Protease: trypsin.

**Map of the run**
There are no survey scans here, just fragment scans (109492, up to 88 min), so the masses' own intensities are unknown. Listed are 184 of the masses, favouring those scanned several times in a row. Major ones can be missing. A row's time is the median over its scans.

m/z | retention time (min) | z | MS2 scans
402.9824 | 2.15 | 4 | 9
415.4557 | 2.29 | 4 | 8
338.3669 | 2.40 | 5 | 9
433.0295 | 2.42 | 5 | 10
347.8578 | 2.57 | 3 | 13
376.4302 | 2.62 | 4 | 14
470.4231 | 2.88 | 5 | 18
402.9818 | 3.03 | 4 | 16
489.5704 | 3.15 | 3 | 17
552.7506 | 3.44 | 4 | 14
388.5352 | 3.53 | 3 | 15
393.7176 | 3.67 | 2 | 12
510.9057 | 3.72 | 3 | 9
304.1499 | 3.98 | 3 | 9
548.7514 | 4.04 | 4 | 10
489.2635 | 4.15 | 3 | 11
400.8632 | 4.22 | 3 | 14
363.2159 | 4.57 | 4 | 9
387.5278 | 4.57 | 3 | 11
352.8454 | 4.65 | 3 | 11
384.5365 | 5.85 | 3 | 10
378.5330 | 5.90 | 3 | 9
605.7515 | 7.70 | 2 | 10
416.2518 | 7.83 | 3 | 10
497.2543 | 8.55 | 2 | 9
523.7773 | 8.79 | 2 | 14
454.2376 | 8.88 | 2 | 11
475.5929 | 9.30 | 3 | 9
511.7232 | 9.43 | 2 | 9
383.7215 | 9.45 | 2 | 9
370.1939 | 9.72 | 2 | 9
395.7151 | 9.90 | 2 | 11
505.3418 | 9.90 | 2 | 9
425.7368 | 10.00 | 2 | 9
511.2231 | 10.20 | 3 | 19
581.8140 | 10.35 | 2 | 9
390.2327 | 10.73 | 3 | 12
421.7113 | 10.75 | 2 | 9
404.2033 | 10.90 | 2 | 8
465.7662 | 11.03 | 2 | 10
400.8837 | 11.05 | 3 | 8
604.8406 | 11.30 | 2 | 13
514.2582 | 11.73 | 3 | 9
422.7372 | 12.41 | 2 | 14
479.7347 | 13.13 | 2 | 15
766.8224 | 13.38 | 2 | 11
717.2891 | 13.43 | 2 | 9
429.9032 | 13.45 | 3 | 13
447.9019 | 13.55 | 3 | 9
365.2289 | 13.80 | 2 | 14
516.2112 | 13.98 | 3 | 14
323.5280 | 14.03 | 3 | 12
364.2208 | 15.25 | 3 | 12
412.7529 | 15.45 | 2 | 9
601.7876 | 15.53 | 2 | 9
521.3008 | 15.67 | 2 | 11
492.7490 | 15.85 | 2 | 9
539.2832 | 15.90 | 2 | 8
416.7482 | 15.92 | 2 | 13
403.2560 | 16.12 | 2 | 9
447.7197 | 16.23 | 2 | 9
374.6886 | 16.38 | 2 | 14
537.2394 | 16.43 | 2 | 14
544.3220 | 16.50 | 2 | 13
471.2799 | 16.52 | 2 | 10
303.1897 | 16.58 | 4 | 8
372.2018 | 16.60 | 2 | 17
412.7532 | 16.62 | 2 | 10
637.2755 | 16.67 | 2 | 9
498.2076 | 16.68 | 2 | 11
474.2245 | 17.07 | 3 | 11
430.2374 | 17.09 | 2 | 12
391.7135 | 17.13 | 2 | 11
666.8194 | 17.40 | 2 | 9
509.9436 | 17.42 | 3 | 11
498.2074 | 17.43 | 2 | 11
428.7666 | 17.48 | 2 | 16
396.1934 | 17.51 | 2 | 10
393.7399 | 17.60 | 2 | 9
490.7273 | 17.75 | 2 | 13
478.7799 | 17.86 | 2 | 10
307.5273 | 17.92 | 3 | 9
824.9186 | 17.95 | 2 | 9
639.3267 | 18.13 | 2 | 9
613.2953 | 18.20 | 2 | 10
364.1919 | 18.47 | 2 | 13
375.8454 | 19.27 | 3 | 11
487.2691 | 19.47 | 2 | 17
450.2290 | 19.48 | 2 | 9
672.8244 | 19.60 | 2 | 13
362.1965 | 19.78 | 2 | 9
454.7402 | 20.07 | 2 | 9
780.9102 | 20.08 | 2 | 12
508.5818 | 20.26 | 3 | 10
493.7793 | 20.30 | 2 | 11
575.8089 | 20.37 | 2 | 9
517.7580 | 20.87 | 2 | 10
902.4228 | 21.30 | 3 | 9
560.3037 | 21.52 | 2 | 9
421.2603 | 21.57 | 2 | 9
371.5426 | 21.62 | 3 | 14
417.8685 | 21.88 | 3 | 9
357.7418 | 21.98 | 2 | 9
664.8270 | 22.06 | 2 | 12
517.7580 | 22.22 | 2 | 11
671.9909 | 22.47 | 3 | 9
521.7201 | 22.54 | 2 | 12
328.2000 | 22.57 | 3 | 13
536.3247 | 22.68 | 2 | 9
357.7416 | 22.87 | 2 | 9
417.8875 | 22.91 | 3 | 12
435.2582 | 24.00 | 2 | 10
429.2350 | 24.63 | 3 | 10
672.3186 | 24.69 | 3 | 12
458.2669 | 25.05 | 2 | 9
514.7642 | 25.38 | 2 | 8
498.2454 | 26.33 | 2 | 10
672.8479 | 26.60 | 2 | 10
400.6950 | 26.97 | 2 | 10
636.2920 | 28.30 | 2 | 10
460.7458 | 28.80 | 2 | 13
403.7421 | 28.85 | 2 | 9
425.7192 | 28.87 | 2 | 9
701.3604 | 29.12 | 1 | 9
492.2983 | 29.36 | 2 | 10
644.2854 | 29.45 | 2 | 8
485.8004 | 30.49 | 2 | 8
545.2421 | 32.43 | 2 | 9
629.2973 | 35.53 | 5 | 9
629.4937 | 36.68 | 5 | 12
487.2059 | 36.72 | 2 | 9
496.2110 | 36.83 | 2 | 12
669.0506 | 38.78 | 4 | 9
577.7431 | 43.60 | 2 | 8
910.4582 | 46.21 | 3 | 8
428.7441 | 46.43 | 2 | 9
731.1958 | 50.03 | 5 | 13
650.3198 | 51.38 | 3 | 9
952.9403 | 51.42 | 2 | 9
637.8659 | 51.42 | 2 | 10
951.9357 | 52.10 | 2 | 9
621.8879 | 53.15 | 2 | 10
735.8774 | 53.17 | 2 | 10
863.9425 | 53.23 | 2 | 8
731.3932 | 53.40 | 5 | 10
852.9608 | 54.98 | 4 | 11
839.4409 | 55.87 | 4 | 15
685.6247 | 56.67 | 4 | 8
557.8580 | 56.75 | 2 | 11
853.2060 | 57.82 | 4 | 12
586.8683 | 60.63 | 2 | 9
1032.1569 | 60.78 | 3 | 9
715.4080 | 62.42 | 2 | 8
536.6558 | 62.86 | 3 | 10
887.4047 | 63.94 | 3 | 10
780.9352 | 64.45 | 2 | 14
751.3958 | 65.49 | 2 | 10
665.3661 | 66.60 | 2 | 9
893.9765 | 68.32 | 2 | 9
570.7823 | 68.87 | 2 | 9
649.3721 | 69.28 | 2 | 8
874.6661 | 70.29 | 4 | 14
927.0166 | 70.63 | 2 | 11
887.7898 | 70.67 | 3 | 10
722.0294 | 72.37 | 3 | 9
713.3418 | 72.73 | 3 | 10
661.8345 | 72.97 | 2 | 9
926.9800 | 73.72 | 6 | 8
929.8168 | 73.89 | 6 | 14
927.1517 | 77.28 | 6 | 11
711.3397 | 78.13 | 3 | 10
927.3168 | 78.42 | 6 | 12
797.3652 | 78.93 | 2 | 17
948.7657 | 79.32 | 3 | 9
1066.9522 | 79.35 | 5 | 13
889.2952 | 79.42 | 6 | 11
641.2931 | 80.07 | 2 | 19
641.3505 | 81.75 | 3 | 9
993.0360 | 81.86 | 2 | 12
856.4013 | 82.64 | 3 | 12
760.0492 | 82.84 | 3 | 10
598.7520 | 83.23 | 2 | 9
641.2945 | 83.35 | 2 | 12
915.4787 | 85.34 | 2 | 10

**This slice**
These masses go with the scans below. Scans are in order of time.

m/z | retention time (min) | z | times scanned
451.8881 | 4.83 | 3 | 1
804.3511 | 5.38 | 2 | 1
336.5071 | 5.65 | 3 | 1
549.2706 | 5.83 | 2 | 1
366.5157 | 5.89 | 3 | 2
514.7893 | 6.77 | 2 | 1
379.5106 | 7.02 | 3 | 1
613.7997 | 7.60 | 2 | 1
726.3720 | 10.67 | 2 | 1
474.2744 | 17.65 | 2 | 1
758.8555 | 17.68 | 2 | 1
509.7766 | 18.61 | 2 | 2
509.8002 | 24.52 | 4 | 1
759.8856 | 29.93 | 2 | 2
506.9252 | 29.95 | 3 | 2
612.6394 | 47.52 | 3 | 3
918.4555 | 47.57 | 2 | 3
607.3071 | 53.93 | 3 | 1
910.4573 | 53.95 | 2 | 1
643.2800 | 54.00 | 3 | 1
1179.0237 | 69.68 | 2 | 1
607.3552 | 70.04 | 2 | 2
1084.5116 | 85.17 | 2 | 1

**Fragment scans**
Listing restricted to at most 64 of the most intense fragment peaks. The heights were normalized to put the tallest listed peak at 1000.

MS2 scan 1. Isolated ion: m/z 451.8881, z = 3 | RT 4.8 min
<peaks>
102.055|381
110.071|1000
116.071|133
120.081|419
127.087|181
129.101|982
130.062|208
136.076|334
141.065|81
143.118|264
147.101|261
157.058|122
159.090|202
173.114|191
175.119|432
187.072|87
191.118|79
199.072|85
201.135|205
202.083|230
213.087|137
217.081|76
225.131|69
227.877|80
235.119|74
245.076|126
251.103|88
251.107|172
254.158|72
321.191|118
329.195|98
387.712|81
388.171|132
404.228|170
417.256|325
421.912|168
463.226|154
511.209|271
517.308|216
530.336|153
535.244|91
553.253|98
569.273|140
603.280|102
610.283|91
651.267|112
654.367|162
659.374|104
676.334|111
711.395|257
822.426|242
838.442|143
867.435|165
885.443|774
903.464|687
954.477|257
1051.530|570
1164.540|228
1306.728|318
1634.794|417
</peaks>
Fragment annotation:
175.119 → y1
404.228 → y3
517.308 → y4
654.367 → y5
711.395 → y6
954.477 → y8
1051.530 → y9
202.083 → b2
822.426 → y7-NH3
110.071 → immonium H
First choice: SNTPDQGHLQTR
Confidence: 99%

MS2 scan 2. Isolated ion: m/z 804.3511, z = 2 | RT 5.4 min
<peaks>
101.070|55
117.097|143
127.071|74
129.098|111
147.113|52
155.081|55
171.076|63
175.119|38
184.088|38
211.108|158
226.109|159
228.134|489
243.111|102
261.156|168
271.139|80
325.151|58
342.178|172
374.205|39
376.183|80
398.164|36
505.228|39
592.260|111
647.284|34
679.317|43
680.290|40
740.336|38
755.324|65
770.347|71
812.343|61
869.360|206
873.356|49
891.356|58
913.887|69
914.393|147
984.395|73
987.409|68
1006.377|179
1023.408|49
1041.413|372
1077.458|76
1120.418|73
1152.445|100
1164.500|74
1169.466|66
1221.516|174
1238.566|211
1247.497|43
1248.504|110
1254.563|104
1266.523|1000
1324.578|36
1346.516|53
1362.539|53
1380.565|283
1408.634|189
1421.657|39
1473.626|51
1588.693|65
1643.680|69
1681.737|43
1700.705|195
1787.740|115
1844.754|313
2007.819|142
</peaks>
Fragment annotation:
147.113 → y1
261.156 → y2
376.183 → y3
505.228 → y4
592.260 → y5
755.324 → y6
812.343 → y7
869.360 → y8
984.395 → y9
1041.413 → y10
1169.466 → y11
1266.523 → y12
1380.565 → y13
228.134 → b2
342.178 → b3
398.164 → y7-NH3²⁺
1023.408 → y10-H2O
1152.445 → y11-NH3
1248.504 → y12-H2O
211.108 → b2-NH3
325.151 → b3-NH3
243.111 → internal-QN
101.070 → immonium Q
First choice: VQNPQGDGGYSEN[Deamidated]NK
Confidence: 95%

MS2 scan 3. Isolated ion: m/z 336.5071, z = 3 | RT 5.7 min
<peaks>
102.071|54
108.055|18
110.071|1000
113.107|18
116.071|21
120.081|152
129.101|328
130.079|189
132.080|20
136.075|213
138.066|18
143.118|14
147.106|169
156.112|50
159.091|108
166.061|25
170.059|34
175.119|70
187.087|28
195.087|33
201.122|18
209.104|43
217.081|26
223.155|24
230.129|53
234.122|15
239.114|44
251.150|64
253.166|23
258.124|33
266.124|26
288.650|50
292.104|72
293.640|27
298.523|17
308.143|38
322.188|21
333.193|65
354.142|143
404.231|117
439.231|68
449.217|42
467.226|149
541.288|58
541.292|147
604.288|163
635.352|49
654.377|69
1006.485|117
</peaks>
Fragment annotation:
333.193 → y2
404.231 → y3
541.288 → y4
654.377 → y5
239.114 → b2
354.142 → b3
467.226 → b4
604.288 → b5
129.101 → y1-H2O
449.217 → b4-H2O
293.640 → b5-H2O²⁺
439.231 → a4
209.104 → internal-HA
217.081 → internal-TD
223.155 → internal-LH-CO
230.129 → internal-AW-CO
251.150 → internal-LH
258.124 → internal-AW
322.188 → internal-LHA
110.071 → immonium H
159.091 → immonium W
First choice: HTDLHAWK
Confidence: 99%

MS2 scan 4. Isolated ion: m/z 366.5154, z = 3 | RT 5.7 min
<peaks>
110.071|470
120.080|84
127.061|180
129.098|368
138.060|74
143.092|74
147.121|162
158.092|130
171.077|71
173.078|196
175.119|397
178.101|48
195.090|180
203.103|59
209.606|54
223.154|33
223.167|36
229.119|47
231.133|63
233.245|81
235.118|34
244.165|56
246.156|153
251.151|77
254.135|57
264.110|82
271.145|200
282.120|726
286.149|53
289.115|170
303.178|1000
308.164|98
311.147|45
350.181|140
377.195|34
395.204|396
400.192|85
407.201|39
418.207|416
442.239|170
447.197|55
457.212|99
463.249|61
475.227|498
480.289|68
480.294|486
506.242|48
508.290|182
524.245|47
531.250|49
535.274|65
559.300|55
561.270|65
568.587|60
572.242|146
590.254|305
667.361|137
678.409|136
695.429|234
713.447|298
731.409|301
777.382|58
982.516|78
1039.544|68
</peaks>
Fragment annotation:
175.119 → y1
246.156 → y2
303.178 → y3
418.207 → y4
209.606 → y4²⁺
475.227 → y5
590.254 → y6
282.120 → b3
395.204 → b4
508.290 → b5
158.092 → y1-NH3
286.149 → y3-NH3
400.192 → y4-H2O
457.212 → y5-H2O
572.242 → y6-H2O
264.110 → b3-H2O
377.195 → b4-H2O
480.294 → a5
195.090 → internal-GH
223.154 → internal-HL-CO
229.119 → internal-LD
251.151 → internal-HL
110.071 → immonium H
First choice: SGHLLDGDGAR
Confidence: 99%

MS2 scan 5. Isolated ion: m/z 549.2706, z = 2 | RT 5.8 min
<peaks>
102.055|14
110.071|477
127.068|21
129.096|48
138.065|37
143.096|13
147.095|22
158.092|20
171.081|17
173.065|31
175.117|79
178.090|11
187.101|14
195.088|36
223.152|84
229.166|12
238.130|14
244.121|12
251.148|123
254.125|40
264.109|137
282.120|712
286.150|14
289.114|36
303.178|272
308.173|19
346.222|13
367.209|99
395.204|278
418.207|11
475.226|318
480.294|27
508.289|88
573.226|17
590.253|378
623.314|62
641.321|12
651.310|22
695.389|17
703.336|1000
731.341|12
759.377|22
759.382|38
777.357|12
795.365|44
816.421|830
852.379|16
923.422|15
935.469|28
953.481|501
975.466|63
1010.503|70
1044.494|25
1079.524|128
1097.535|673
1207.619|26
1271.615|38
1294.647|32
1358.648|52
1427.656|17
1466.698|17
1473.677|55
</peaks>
Same neutral mass as scan 4, in a different charge state and at about the same time. Shared peaks include scan 4's b3, b4, b5, y1, y3, y4, y5 and y6.
Fragment annotation:
175.117 → y1
303.178 → y3
418.207 → y4
475.226 → y5
590.253 → y6
703.336 → y7
816.421 → y8
953.481 → y9
1010.503 → y10
282.120 → b3
395.204 → b4
508.289 → b5
623.314 → b6
795.365 → b8
852.379 → b9
923.422 → b10
158.092 → y1-NH3
286.150 → y3-NH3
573.226 → y6-NH3
935.469 → y9-H2O
264.109 → b3-H2O
777.357 → b8-H2O
254.125 → a3
367.209 → a4
480.294 → a5
1097.535 → prec
195.088 → internal-GH
251.148 → internal-HL
308.173 → internal-GHL
110.071 → immonium H
First choice: SGHLLDGDGAR
Confidence: 99%

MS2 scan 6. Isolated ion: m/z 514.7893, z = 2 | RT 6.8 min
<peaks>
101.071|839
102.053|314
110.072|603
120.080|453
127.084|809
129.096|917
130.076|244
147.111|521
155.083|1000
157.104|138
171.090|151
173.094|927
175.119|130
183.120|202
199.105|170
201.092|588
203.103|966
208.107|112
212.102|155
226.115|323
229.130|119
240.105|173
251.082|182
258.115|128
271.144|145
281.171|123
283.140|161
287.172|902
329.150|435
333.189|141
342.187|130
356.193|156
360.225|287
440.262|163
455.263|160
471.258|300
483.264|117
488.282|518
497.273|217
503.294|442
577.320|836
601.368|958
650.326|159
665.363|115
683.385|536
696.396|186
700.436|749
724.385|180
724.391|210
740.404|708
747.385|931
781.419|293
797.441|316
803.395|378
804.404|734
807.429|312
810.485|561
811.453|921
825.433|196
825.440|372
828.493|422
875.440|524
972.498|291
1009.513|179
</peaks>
Fragment annotation:
147.111 → y1
360.225 → y3
488.282 → y4
601.368 → y5
700.436 → y6
828.493 → y7
329.150 → b3
471.258 → y4-NH3
173.094 → a2
356.193 → internal-IQN
455.263 → internal-VIQN
101.071 → immonium Q
First choice: AEQVIQNVK
Confidence: 99%

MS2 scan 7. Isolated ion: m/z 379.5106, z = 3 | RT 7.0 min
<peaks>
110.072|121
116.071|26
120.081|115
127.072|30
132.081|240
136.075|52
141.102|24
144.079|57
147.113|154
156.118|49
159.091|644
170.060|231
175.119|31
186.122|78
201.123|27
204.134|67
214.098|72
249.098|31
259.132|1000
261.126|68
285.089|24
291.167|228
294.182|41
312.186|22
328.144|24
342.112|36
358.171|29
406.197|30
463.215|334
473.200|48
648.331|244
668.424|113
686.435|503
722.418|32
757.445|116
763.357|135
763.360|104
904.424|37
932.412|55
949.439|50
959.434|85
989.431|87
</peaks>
Fragment annotation:
147.113 → y1
204.134 → y2
291.167 → y3
406.197 → y4
463.215 → y5
648.331 → y7
763.357 → y8
949.439 → y9
186.122 → y2-H2O
932.412 → y9-NH3
358.171 → internal-DGKG
159.091 → immonium W
First choice: WWDGKGDSGK at M+1
Confidence: 99%

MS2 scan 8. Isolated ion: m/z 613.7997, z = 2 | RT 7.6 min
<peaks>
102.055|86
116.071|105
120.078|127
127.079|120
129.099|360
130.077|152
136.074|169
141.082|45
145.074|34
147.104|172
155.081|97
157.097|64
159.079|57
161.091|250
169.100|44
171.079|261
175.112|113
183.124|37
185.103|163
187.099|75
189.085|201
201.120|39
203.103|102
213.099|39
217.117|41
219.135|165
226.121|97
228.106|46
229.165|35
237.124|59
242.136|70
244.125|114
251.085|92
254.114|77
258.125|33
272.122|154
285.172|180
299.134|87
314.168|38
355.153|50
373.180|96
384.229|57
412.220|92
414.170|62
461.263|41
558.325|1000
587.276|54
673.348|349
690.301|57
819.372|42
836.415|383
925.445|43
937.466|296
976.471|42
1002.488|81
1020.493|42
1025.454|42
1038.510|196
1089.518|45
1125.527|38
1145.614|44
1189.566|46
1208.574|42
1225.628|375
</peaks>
Fragment annotation:
461.263 → y4
558.325 → y5
673.348 → y6
836.415 → y7
937.466 → y8
1038.510 → y9
1125.527 → y10
189.085 → b2
819.372 → y7-NH3
1020.493 → y9-H2O
171.079 → b2-H2O
272.122 → b3-H2O
161.091 → a2
203.103 → internal-TT
299.134 → internal-PSN
412.220 → internal-PSNI
136.074 → immonium Y
First choice: TSTTYDPSNIK
Confidence: 99%

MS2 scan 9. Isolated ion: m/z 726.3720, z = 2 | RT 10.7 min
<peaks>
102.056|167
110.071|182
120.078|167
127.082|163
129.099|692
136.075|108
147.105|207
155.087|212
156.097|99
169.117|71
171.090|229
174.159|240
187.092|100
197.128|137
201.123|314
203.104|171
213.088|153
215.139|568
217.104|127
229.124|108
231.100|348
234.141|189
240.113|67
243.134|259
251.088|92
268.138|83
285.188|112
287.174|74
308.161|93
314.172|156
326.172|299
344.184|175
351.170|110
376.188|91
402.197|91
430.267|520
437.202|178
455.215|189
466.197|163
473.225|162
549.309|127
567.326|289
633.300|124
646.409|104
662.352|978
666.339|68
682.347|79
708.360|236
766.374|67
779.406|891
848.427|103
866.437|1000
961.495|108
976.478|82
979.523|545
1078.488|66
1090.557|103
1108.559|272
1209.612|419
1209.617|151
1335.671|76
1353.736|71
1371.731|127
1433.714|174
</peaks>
Fragment annotation:
430.267 → y4
567.326 → y5
682.347 → y6
779.406 → y7
866.437 → y8
979.523 → y9
1108.559 → y10
1209.612 → y11
243.134 → b2
344.184 → b3
473.225 → b4
549.309 → y5-H2O
848.427 → y8-H2O
1090.557 → y10-H2O
326.172 → b3-H2O
455.215 → b4-H2O
102.056 → a1
215.139 → a2
197.128 → internal-PV
201.123 → internal-LS
203.104 → internal-TE-CO
213.088 → internal-PD
231.100 → internal-TE
633.300 → internal-PDHPVS
110.071 → immonium H
First choice: ELTELSPDHPVSK
Confidence: 99%

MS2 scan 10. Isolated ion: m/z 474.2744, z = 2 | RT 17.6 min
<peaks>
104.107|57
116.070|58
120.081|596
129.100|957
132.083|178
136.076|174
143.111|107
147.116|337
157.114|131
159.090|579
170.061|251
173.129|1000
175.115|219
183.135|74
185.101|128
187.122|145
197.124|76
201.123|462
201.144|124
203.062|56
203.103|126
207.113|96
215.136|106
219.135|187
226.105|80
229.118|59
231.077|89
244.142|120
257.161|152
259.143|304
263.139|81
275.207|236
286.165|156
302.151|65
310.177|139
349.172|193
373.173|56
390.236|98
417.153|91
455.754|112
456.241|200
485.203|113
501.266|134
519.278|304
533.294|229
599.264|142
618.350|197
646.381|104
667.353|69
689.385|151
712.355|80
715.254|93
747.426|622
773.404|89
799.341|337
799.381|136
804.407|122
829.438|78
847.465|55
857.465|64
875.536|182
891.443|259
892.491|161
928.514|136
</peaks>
Fragment annotation:
349.172 → y3
533.294 → y5
646.381 → y6
747.426 → y7
201.123 → b2
173.129 → a2
First choice: TVTLAISDK
Confidence: 95%
Looks chimeric with: WDDISDAVEDKK (3+, m/z 474.22): y2 275.207, y3 390.236, y4 519.278, y5 618.350, y6 689.385, y7 804.407, y8 891.443

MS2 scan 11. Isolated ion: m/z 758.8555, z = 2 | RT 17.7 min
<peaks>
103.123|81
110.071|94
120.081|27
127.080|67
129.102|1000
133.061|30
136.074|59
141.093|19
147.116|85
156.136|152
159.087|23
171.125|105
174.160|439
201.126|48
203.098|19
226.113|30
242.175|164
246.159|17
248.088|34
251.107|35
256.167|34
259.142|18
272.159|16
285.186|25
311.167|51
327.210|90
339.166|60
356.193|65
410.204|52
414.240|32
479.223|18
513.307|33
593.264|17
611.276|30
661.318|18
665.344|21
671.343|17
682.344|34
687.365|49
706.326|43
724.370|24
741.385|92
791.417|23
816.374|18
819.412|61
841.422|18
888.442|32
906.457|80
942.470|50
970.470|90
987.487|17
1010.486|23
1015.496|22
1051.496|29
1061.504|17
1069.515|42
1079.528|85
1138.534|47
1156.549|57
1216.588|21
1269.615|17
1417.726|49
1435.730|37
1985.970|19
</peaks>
Fragment annotation:
133.061 → y2
248.088 → y3
611.276 → y6
706.326 → b7
819.412 → b8
410.204 → b8²⁺
906.457 → b9
1069.515 → b10
1156.549 → b11
1269.615 → b12
593.264 → y6-H2O
888.442 → b9-H2O
1051.496 → b10-H2O
1138.534 → b11-H2O
791.417 → a8
110.071 → immonium H
136.074 → immonium Y
First choice: GPSQAQHISYSLDGG
Confidence: 99%

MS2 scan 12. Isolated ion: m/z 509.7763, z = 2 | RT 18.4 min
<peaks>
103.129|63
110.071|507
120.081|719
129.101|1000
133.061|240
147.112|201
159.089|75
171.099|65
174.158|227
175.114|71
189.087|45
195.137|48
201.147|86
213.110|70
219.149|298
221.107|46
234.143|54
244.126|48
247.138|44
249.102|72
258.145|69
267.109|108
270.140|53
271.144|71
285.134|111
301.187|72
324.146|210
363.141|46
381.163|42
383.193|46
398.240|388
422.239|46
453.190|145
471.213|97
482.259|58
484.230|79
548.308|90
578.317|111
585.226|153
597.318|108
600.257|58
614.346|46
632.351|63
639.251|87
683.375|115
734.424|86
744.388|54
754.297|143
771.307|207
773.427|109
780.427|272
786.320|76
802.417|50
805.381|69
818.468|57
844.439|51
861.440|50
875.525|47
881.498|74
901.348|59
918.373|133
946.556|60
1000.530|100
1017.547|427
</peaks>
Fragment annotation:
147.112 → y1
422.239 → y3
734.424 → y6
881.498 → y7
285.134 → b2
484.230 → b4
597.318 → b5
744.388 → b6
129.101 → y1-H2O
258.145 → y2-NH3
110.071 → immonium H
120.081 → immonium F
First choice: HFAQLFQK
Confidence: 99%

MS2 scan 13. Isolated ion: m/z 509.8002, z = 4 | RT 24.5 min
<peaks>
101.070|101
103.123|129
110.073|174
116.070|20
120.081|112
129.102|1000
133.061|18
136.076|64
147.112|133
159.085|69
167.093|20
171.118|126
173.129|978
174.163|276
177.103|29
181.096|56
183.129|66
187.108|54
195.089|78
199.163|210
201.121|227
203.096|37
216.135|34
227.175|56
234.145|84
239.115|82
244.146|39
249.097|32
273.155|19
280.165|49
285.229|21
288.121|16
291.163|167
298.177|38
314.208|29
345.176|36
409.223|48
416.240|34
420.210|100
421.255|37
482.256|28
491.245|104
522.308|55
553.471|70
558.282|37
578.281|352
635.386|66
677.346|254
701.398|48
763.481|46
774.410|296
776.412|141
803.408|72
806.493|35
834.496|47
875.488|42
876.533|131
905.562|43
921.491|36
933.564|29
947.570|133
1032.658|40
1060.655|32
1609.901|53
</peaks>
Fragment annotation:
147.112 → y1
234.145 → y2
291.163 → y3
420.210 → y4
491.245 → y5
578.281 → y6
677.346 → y7
776.412 → y8
875.488 → y9
1609.901 → y16
201.121 → b2
314.208 → b3
1060.655 → b10
129.102 → y1-H2O
216.135 → y2-H2O
273.155 → y3-H2O
522.308 → b10-NH3²⁺
173.129 → a2
1032.658 → a10
167.093 → internal-HG-CO
187.108 → internal-VS
195.089 → internal-HG
227.175 → internal-II
239.115 → internal-TH
280.165 → internal-PTV-H2O
288.121 → internal-SAE
298.177 → internal-PTV
409.223 → internal-ITHG
110.073 → immonium H
First choice: TVIITHGLKPTVVVSAEGSK
Confidence: 99%

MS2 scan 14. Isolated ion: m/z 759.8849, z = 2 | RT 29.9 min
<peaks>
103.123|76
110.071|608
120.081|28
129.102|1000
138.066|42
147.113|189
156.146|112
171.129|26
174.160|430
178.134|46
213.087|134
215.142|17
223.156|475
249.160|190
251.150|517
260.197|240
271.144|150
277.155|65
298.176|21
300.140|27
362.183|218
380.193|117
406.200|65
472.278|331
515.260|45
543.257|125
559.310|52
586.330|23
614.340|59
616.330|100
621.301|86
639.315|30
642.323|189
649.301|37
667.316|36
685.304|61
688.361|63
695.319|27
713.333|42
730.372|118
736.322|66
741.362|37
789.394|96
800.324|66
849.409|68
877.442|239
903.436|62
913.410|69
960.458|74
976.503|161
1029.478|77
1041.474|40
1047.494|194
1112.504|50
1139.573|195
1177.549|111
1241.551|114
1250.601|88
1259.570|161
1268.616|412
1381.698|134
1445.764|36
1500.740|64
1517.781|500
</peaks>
Fragment annotation:
147.113 → y1
260.197 → y2
472.278 → y4
559.310 → y5
616.330 → y6
730.372 → y7
877.442 → y8
976.503 → y9
1139.573 → y10
1268.616 → y11
1381.698 → y12
251.150 → b2
380.193 → b3
543.257 → b4
642.323 → b5
789.394 → b6
903.436 → b7
960.458 → b8
1047.494 → b9
1259.570 → b11
129.102 → y1-H2O
1250.601 → y11-H2O
362.183 → b3-H2O
1029.478 → b9-H2O
1241.551 → b11-H2O
223.156 → a2
515.260 → a4
213.087 → internal-PD
406.200 → internal-LEY
110.071 → immonium H
120.081 → immonium F
First choice: HLEYVFNGSPDIK
Confidence: 99%

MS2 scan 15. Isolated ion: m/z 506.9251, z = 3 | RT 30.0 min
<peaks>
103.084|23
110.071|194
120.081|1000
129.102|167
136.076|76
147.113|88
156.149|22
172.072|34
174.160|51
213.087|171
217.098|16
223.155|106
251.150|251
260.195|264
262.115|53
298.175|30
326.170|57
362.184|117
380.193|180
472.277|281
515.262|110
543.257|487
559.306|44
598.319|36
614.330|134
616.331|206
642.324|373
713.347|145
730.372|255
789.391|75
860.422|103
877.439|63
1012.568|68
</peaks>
The same neutral mass as scan 14, at another charge and at about the same time. Shared peaks include scan 14's b6, y1, y2, y4, y5, y6, y7 and y8.
Fragment annotation:
147.113 → y1
260.195 → y2
472.277 → y4
559.306 → y5
616.331 → y6
730.372 → y7
877.439 → y8
251.150 → b2
380.193 → b3
543.257 → b4
642.324 → b5
789.391 → b6
129.102 → y1-H2O
598.319 → y6-H2O
713.347 → y7-NH3
860.422 → y8-NH3
362.184 → b3-H2O
223.155 → a2
515.262 → a4
614.330 → a5
172.072 → internal-NG
213.087 → internal-PD
326.170 → internal-PDI
110.071 → immonium H
120.081 → immonium F
136.076 → immonium Y
First choice: HLEYVFNGSPDIK
Confidence: 99%

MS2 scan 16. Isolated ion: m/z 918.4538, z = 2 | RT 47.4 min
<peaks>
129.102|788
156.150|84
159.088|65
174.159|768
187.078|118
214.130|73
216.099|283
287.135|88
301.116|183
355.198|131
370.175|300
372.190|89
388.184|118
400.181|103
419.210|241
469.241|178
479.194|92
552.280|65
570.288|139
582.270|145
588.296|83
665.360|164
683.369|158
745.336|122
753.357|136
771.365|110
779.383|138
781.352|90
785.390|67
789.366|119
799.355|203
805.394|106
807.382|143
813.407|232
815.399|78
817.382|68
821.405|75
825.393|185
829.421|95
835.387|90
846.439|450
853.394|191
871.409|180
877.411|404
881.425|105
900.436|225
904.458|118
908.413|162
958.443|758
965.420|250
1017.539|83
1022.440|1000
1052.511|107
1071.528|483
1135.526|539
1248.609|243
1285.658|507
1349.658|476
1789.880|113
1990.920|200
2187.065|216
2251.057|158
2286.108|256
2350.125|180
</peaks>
Fragment annotation:
419.210 → y3
582.270 → y4
745.336 → y5
965.420 → y7
1022.440 → y8
1135.526 → y9
1248.609 → y10
1349.658 → y11
216.099 → b2
287.135 → b3
388.184 → b4
588.296 → b6
958.443 → y8-CH4SO
1071.528 → y9-CH4SO
1285.658 → y11-CH4SO
370.175 → b4-H2O
469.241 → b5-H2O
570.288 → b6-H2O
683.369 → b7-H2O
First choice: NTATVTLLGGYYYPM[Oxidation]R
Confidence: 80%
Other candidates: NTATVTLLGGYYYP[Oxidation]MR, probability 15%
The doubt is over which residue is modified.

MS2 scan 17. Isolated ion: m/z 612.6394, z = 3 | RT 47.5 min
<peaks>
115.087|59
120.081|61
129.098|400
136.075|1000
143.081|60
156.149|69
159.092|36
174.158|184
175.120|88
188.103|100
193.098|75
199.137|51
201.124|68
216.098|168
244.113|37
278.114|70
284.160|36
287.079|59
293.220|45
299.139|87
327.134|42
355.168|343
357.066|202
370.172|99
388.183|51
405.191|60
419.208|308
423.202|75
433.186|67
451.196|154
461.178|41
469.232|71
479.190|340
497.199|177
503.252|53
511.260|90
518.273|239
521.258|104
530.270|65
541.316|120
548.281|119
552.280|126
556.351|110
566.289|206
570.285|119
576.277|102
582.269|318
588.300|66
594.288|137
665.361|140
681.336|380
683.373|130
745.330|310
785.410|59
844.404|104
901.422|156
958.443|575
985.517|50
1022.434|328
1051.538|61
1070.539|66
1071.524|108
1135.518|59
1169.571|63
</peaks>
Fragment annotation:
175.120 → y1
419.208 → y3
582.269 → y4
745.330 → y5
1022.434 → y8
1135.518 → y9
216.098 → b2
388.183 → b4
588.300 → b6
518.273 → y4-CH4SO
681.336 → y5-CH4SO
844.404 → y6-CH4SO
901.422 → y7-CH4SO
958.443 → y8-CH4SO
1071.524 → y9-CH4SO
370.172 → b4-H2O
469.232 → b5-H2O
570.285 → b6-H2O
683.373 → b7-H2O
188.103 → a2
278.114 → internal-GGY
136.075 → immonium Y
First choice: NTATVTLLGGYYYPM[Oxidation]R
Confidence: 80%
Other candidates: NTATVTLLGGYYYP[Oxidation]MR, probability 15%
The doubt is over which residue is modified.

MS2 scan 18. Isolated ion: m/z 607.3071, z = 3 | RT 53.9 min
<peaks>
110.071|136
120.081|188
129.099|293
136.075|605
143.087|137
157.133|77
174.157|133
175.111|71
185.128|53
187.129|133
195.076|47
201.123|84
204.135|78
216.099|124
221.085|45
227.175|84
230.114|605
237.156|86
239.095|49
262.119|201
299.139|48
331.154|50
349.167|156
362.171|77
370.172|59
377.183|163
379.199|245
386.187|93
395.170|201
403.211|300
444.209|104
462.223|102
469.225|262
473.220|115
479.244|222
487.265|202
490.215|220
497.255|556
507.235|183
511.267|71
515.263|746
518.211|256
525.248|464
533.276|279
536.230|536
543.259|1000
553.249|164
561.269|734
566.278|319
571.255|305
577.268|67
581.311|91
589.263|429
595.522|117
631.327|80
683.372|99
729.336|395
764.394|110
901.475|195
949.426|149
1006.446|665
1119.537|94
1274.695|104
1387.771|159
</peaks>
Fragment annotation:
403.211 → y3
566.278 → y4
729.336 → y5
949.426 → y7
1006.446 → y8
1119.537 → y9
216.099 → b2
386.187 → y3-NH3
370.172 → b4-H2O
683.372 → b7-H2O
136.075 → immonium Y
First choice: NTATVTLLGGYYYPMR
Confidence: 90%

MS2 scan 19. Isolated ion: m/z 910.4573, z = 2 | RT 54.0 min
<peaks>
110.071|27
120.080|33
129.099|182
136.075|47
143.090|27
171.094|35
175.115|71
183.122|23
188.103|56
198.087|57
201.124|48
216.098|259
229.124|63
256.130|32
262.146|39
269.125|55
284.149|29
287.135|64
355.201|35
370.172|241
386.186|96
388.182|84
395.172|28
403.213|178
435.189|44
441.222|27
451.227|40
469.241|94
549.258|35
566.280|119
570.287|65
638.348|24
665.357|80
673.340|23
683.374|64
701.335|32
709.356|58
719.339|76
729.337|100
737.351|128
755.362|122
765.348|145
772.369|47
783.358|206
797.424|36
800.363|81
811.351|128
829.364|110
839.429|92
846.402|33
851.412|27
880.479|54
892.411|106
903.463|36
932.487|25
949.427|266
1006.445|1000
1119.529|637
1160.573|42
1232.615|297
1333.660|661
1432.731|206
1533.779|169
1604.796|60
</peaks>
Same neutral mass as scan 18, in a different charge state and at about the same time. Shared peaks include that scan's b2, y3, y4, y5, y7, y8 and y9.
Fragment annotation:
403.213 → y3
566.280 → y4
729.337 → y5
892.411 → y6
949.427 → y7
1006.445 → y8
1119.529 → y9
1232.615 → y10
1333.660 → y11
1432.731 → y12
1533.779 → y13
216.098 → b2
287.135 → b3
388.182 → b4
386.186 → y3-NH3
198.087 → b2-H2O
269.125 → b3-H2O
370.172 → b4-H2O
469.241 → b5-H2O
570.287 → b6-H2O
683.374 → b7-H2O
188.103 → a2
201.124 → internal-TV
136.075 → immonium Y
First choice: NTATVTLLGGYYYPMR
Confidence: 99%

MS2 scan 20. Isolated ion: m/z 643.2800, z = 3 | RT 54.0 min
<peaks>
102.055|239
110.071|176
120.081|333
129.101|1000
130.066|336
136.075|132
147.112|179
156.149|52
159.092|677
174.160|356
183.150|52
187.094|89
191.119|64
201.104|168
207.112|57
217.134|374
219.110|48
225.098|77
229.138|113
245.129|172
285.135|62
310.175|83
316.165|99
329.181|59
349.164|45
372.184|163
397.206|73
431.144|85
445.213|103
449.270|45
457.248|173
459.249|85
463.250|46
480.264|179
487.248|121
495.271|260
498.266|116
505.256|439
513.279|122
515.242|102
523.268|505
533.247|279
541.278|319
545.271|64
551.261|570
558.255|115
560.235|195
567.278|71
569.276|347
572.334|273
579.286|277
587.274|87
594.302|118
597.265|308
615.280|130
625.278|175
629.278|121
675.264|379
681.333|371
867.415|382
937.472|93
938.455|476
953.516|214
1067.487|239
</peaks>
Fragment annotation:
147.112 → y1
310.175 → y2
457.248 → y3
594.302 → y4
681.333 → y5
867.415 → y6
938.455 → y7
1067.487 → y8
245.129 → b2
316.165 → b3
445.213 → b4
560.235 → b5
675.264 → b6
129.101 → y1-H2O
217.134 → a2
431.144 → internal-AEDD
102.055 → immonium E
110.071 → immonium H
120.081 → immonium F
136.075 → immonium Y
159.092 → immonium W
First choice: PFAEDDWEAWSHFYK
Confidence: 99%

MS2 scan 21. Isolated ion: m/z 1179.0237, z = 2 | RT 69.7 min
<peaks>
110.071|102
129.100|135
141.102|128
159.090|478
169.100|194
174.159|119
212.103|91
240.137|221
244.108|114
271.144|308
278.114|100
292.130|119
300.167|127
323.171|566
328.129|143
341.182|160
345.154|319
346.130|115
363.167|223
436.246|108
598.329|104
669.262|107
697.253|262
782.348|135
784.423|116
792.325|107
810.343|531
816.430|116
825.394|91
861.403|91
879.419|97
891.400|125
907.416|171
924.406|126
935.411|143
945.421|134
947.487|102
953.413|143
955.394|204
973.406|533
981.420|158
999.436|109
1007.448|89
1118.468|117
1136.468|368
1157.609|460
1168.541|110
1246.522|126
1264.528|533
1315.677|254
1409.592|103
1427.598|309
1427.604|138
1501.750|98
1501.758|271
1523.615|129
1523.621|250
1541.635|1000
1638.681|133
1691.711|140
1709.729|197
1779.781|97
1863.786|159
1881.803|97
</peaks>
Fragment annotation:
363.167 → y3
816.430 → y8
697.253 → b5
810.343 → b6
973.406 → b7
1136.468 → b8
1264.528 → b9
1427.598 → b10
1541.635 → b11
1638.681 → b12
1709.729 → b13
1881.803 → b15
345.154 → y3-H2O
792.325 → b6-H2O
955.394 → b7-H2O
1118.468 → b8-H2O
1246.522 → b9-H2O
1409.592 → b10-H2O
1523.621 → b11-H2O
1691.711 → b13-H2O
1863.786 → b15-H2O
346.130 → a3
669.262 → a5
782.348 → a6
212.103 → internal-NP
244.108 → internal-WG
278.114 → internal-YN
292.130 → internal-YQ
341.182 → internal-PAAT
110.071 → immonium H
159.090 → immonium W
First choice: EEDWHLYYQYNPAATIWGT
Confidence: 99%

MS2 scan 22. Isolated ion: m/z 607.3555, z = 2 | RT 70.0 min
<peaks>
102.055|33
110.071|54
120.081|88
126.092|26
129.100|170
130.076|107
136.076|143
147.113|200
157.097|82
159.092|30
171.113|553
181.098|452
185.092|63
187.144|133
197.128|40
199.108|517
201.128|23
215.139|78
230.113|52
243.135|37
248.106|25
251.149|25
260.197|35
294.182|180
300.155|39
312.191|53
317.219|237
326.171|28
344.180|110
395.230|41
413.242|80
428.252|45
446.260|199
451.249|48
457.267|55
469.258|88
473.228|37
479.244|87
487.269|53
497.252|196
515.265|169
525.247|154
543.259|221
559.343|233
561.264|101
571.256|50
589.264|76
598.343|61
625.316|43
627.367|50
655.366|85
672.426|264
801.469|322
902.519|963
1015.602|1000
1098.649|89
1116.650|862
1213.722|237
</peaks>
Fragment annotation:
147.113 → y1
260.197 → y2
317.219 → y3
446.260 → y4
559.343 → y5
672.426 → y6
801.469 → y7
902.519 → y8
1015.602 → y9
1116.650 → y10
199.108 → b2
312.191 → b3
413.242 → b4
655.366 → b6
129.100 → y1-H2O
428.252 → y4-H2O
1098.649 → y10-H2O
181.098 → b2-H2O
294.182 → b3-H2O
395.230 → b4-H2O
171.113 → a2
627.367 → a6
187.144 → internal-TL-CO
197.128 → internal-TL-H2O
215.139 → internal-TL
243.135 → internal-EI
300.155 → internal-LEG
326.171 → internal-LTE-H2O
344.180 → internal-LTE
457.267 → internal-LTEI
102.055 → immonium E
First choice: PTLTEILEGLK
Confidence: 50%
Other candidates: PTLTELLEGLK, probability 50%
The I/L forms fit the peaks equally well.

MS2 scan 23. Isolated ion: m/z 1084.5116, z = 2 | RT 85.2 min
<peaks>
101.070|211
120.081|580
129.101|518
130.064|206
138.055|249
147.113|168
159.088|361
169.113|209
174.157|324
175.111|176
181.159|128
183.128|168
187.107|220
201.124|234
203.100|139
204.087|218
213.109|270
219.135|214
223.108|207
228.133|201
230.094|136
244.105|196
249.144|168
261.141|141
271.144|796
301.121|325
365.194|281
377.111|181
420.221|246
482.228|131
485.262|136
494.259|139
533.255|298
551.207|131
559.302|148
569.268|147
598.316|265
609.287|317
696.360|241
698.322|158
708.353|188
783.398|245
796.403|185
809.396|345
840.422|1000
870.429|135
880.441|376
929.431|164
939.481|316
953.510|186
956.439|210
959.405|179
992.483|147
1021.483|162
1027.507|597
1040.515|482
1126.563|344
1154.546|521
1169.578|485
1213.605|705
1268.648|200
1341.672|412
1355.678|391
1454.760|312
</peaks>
Fragment annotation:
147.113 → y1
494.259 → y4
609.287 → y5
708.353 → y6
809.396 → y7
880.441 → y8
1027.507 → y9
1126.563 → y10
1213.605 → y11
1341.672 → y12
1454.760 → y13
551.207 → b5
129.101 → y1-H2O
201.124 → y2-NH3
223.108 → a2
101.070 → immonium Q
120.081 → immonium F
First choice: SYNADYLQSVFATVDEFAK
Confidence: 99%

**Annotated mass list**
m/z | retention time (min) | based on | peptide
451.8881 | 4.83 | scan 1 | SNTPDQGHLQTR
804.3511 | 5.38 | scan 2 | VQNPQGDGGYSEN[Deamidated]NK
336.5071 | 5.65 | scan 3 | HTDLHAWK
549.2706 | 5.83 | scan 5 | SGHLLDGDGAR
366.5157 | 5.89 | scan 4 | SGHLLDGDGAR
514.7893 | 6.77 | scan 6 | AEQVIQNVK
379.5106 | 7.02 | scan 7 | WWDGKGDSGK at M+1
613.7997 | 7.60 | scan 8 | TSTTYDPSNIK
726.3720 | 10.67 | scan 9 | ELTELSPDHPVSK
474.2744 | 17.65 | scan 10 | TVTLAISDK
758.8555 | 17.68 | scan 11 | GPSQAQHISYSLDGG
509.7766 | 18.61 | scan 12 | HFAQLFQK
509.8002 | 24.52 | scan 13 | TVIITHGLKPTVVVSAEGSK
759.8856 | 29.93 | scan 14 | HLEYVFNGSPDIK
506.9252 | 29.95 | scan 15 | HLEYVFNGSPDIK
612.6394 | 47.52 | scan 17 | NTATVTLLGGYYYPM[Oxidation]R (site uncertain)
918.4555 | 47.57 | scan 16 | NTATVTLLGGYYYPM[Oxidation]R (site uncertain)
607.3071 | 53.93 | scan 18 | NTATVTLLGGYYYPMR
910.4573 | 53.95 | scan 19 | NTATVTLLGGYYYPMR
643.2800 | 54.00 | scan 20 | PFAEDDWEAWSHFYK
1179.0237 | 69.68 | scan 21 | EEDWHLYYQYNPAATIWGT
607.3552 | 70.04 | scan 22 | PTLTEILEGLK (I or L uncertain)
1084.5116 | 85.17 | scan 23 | SYNADYLQSVFATVDEFAK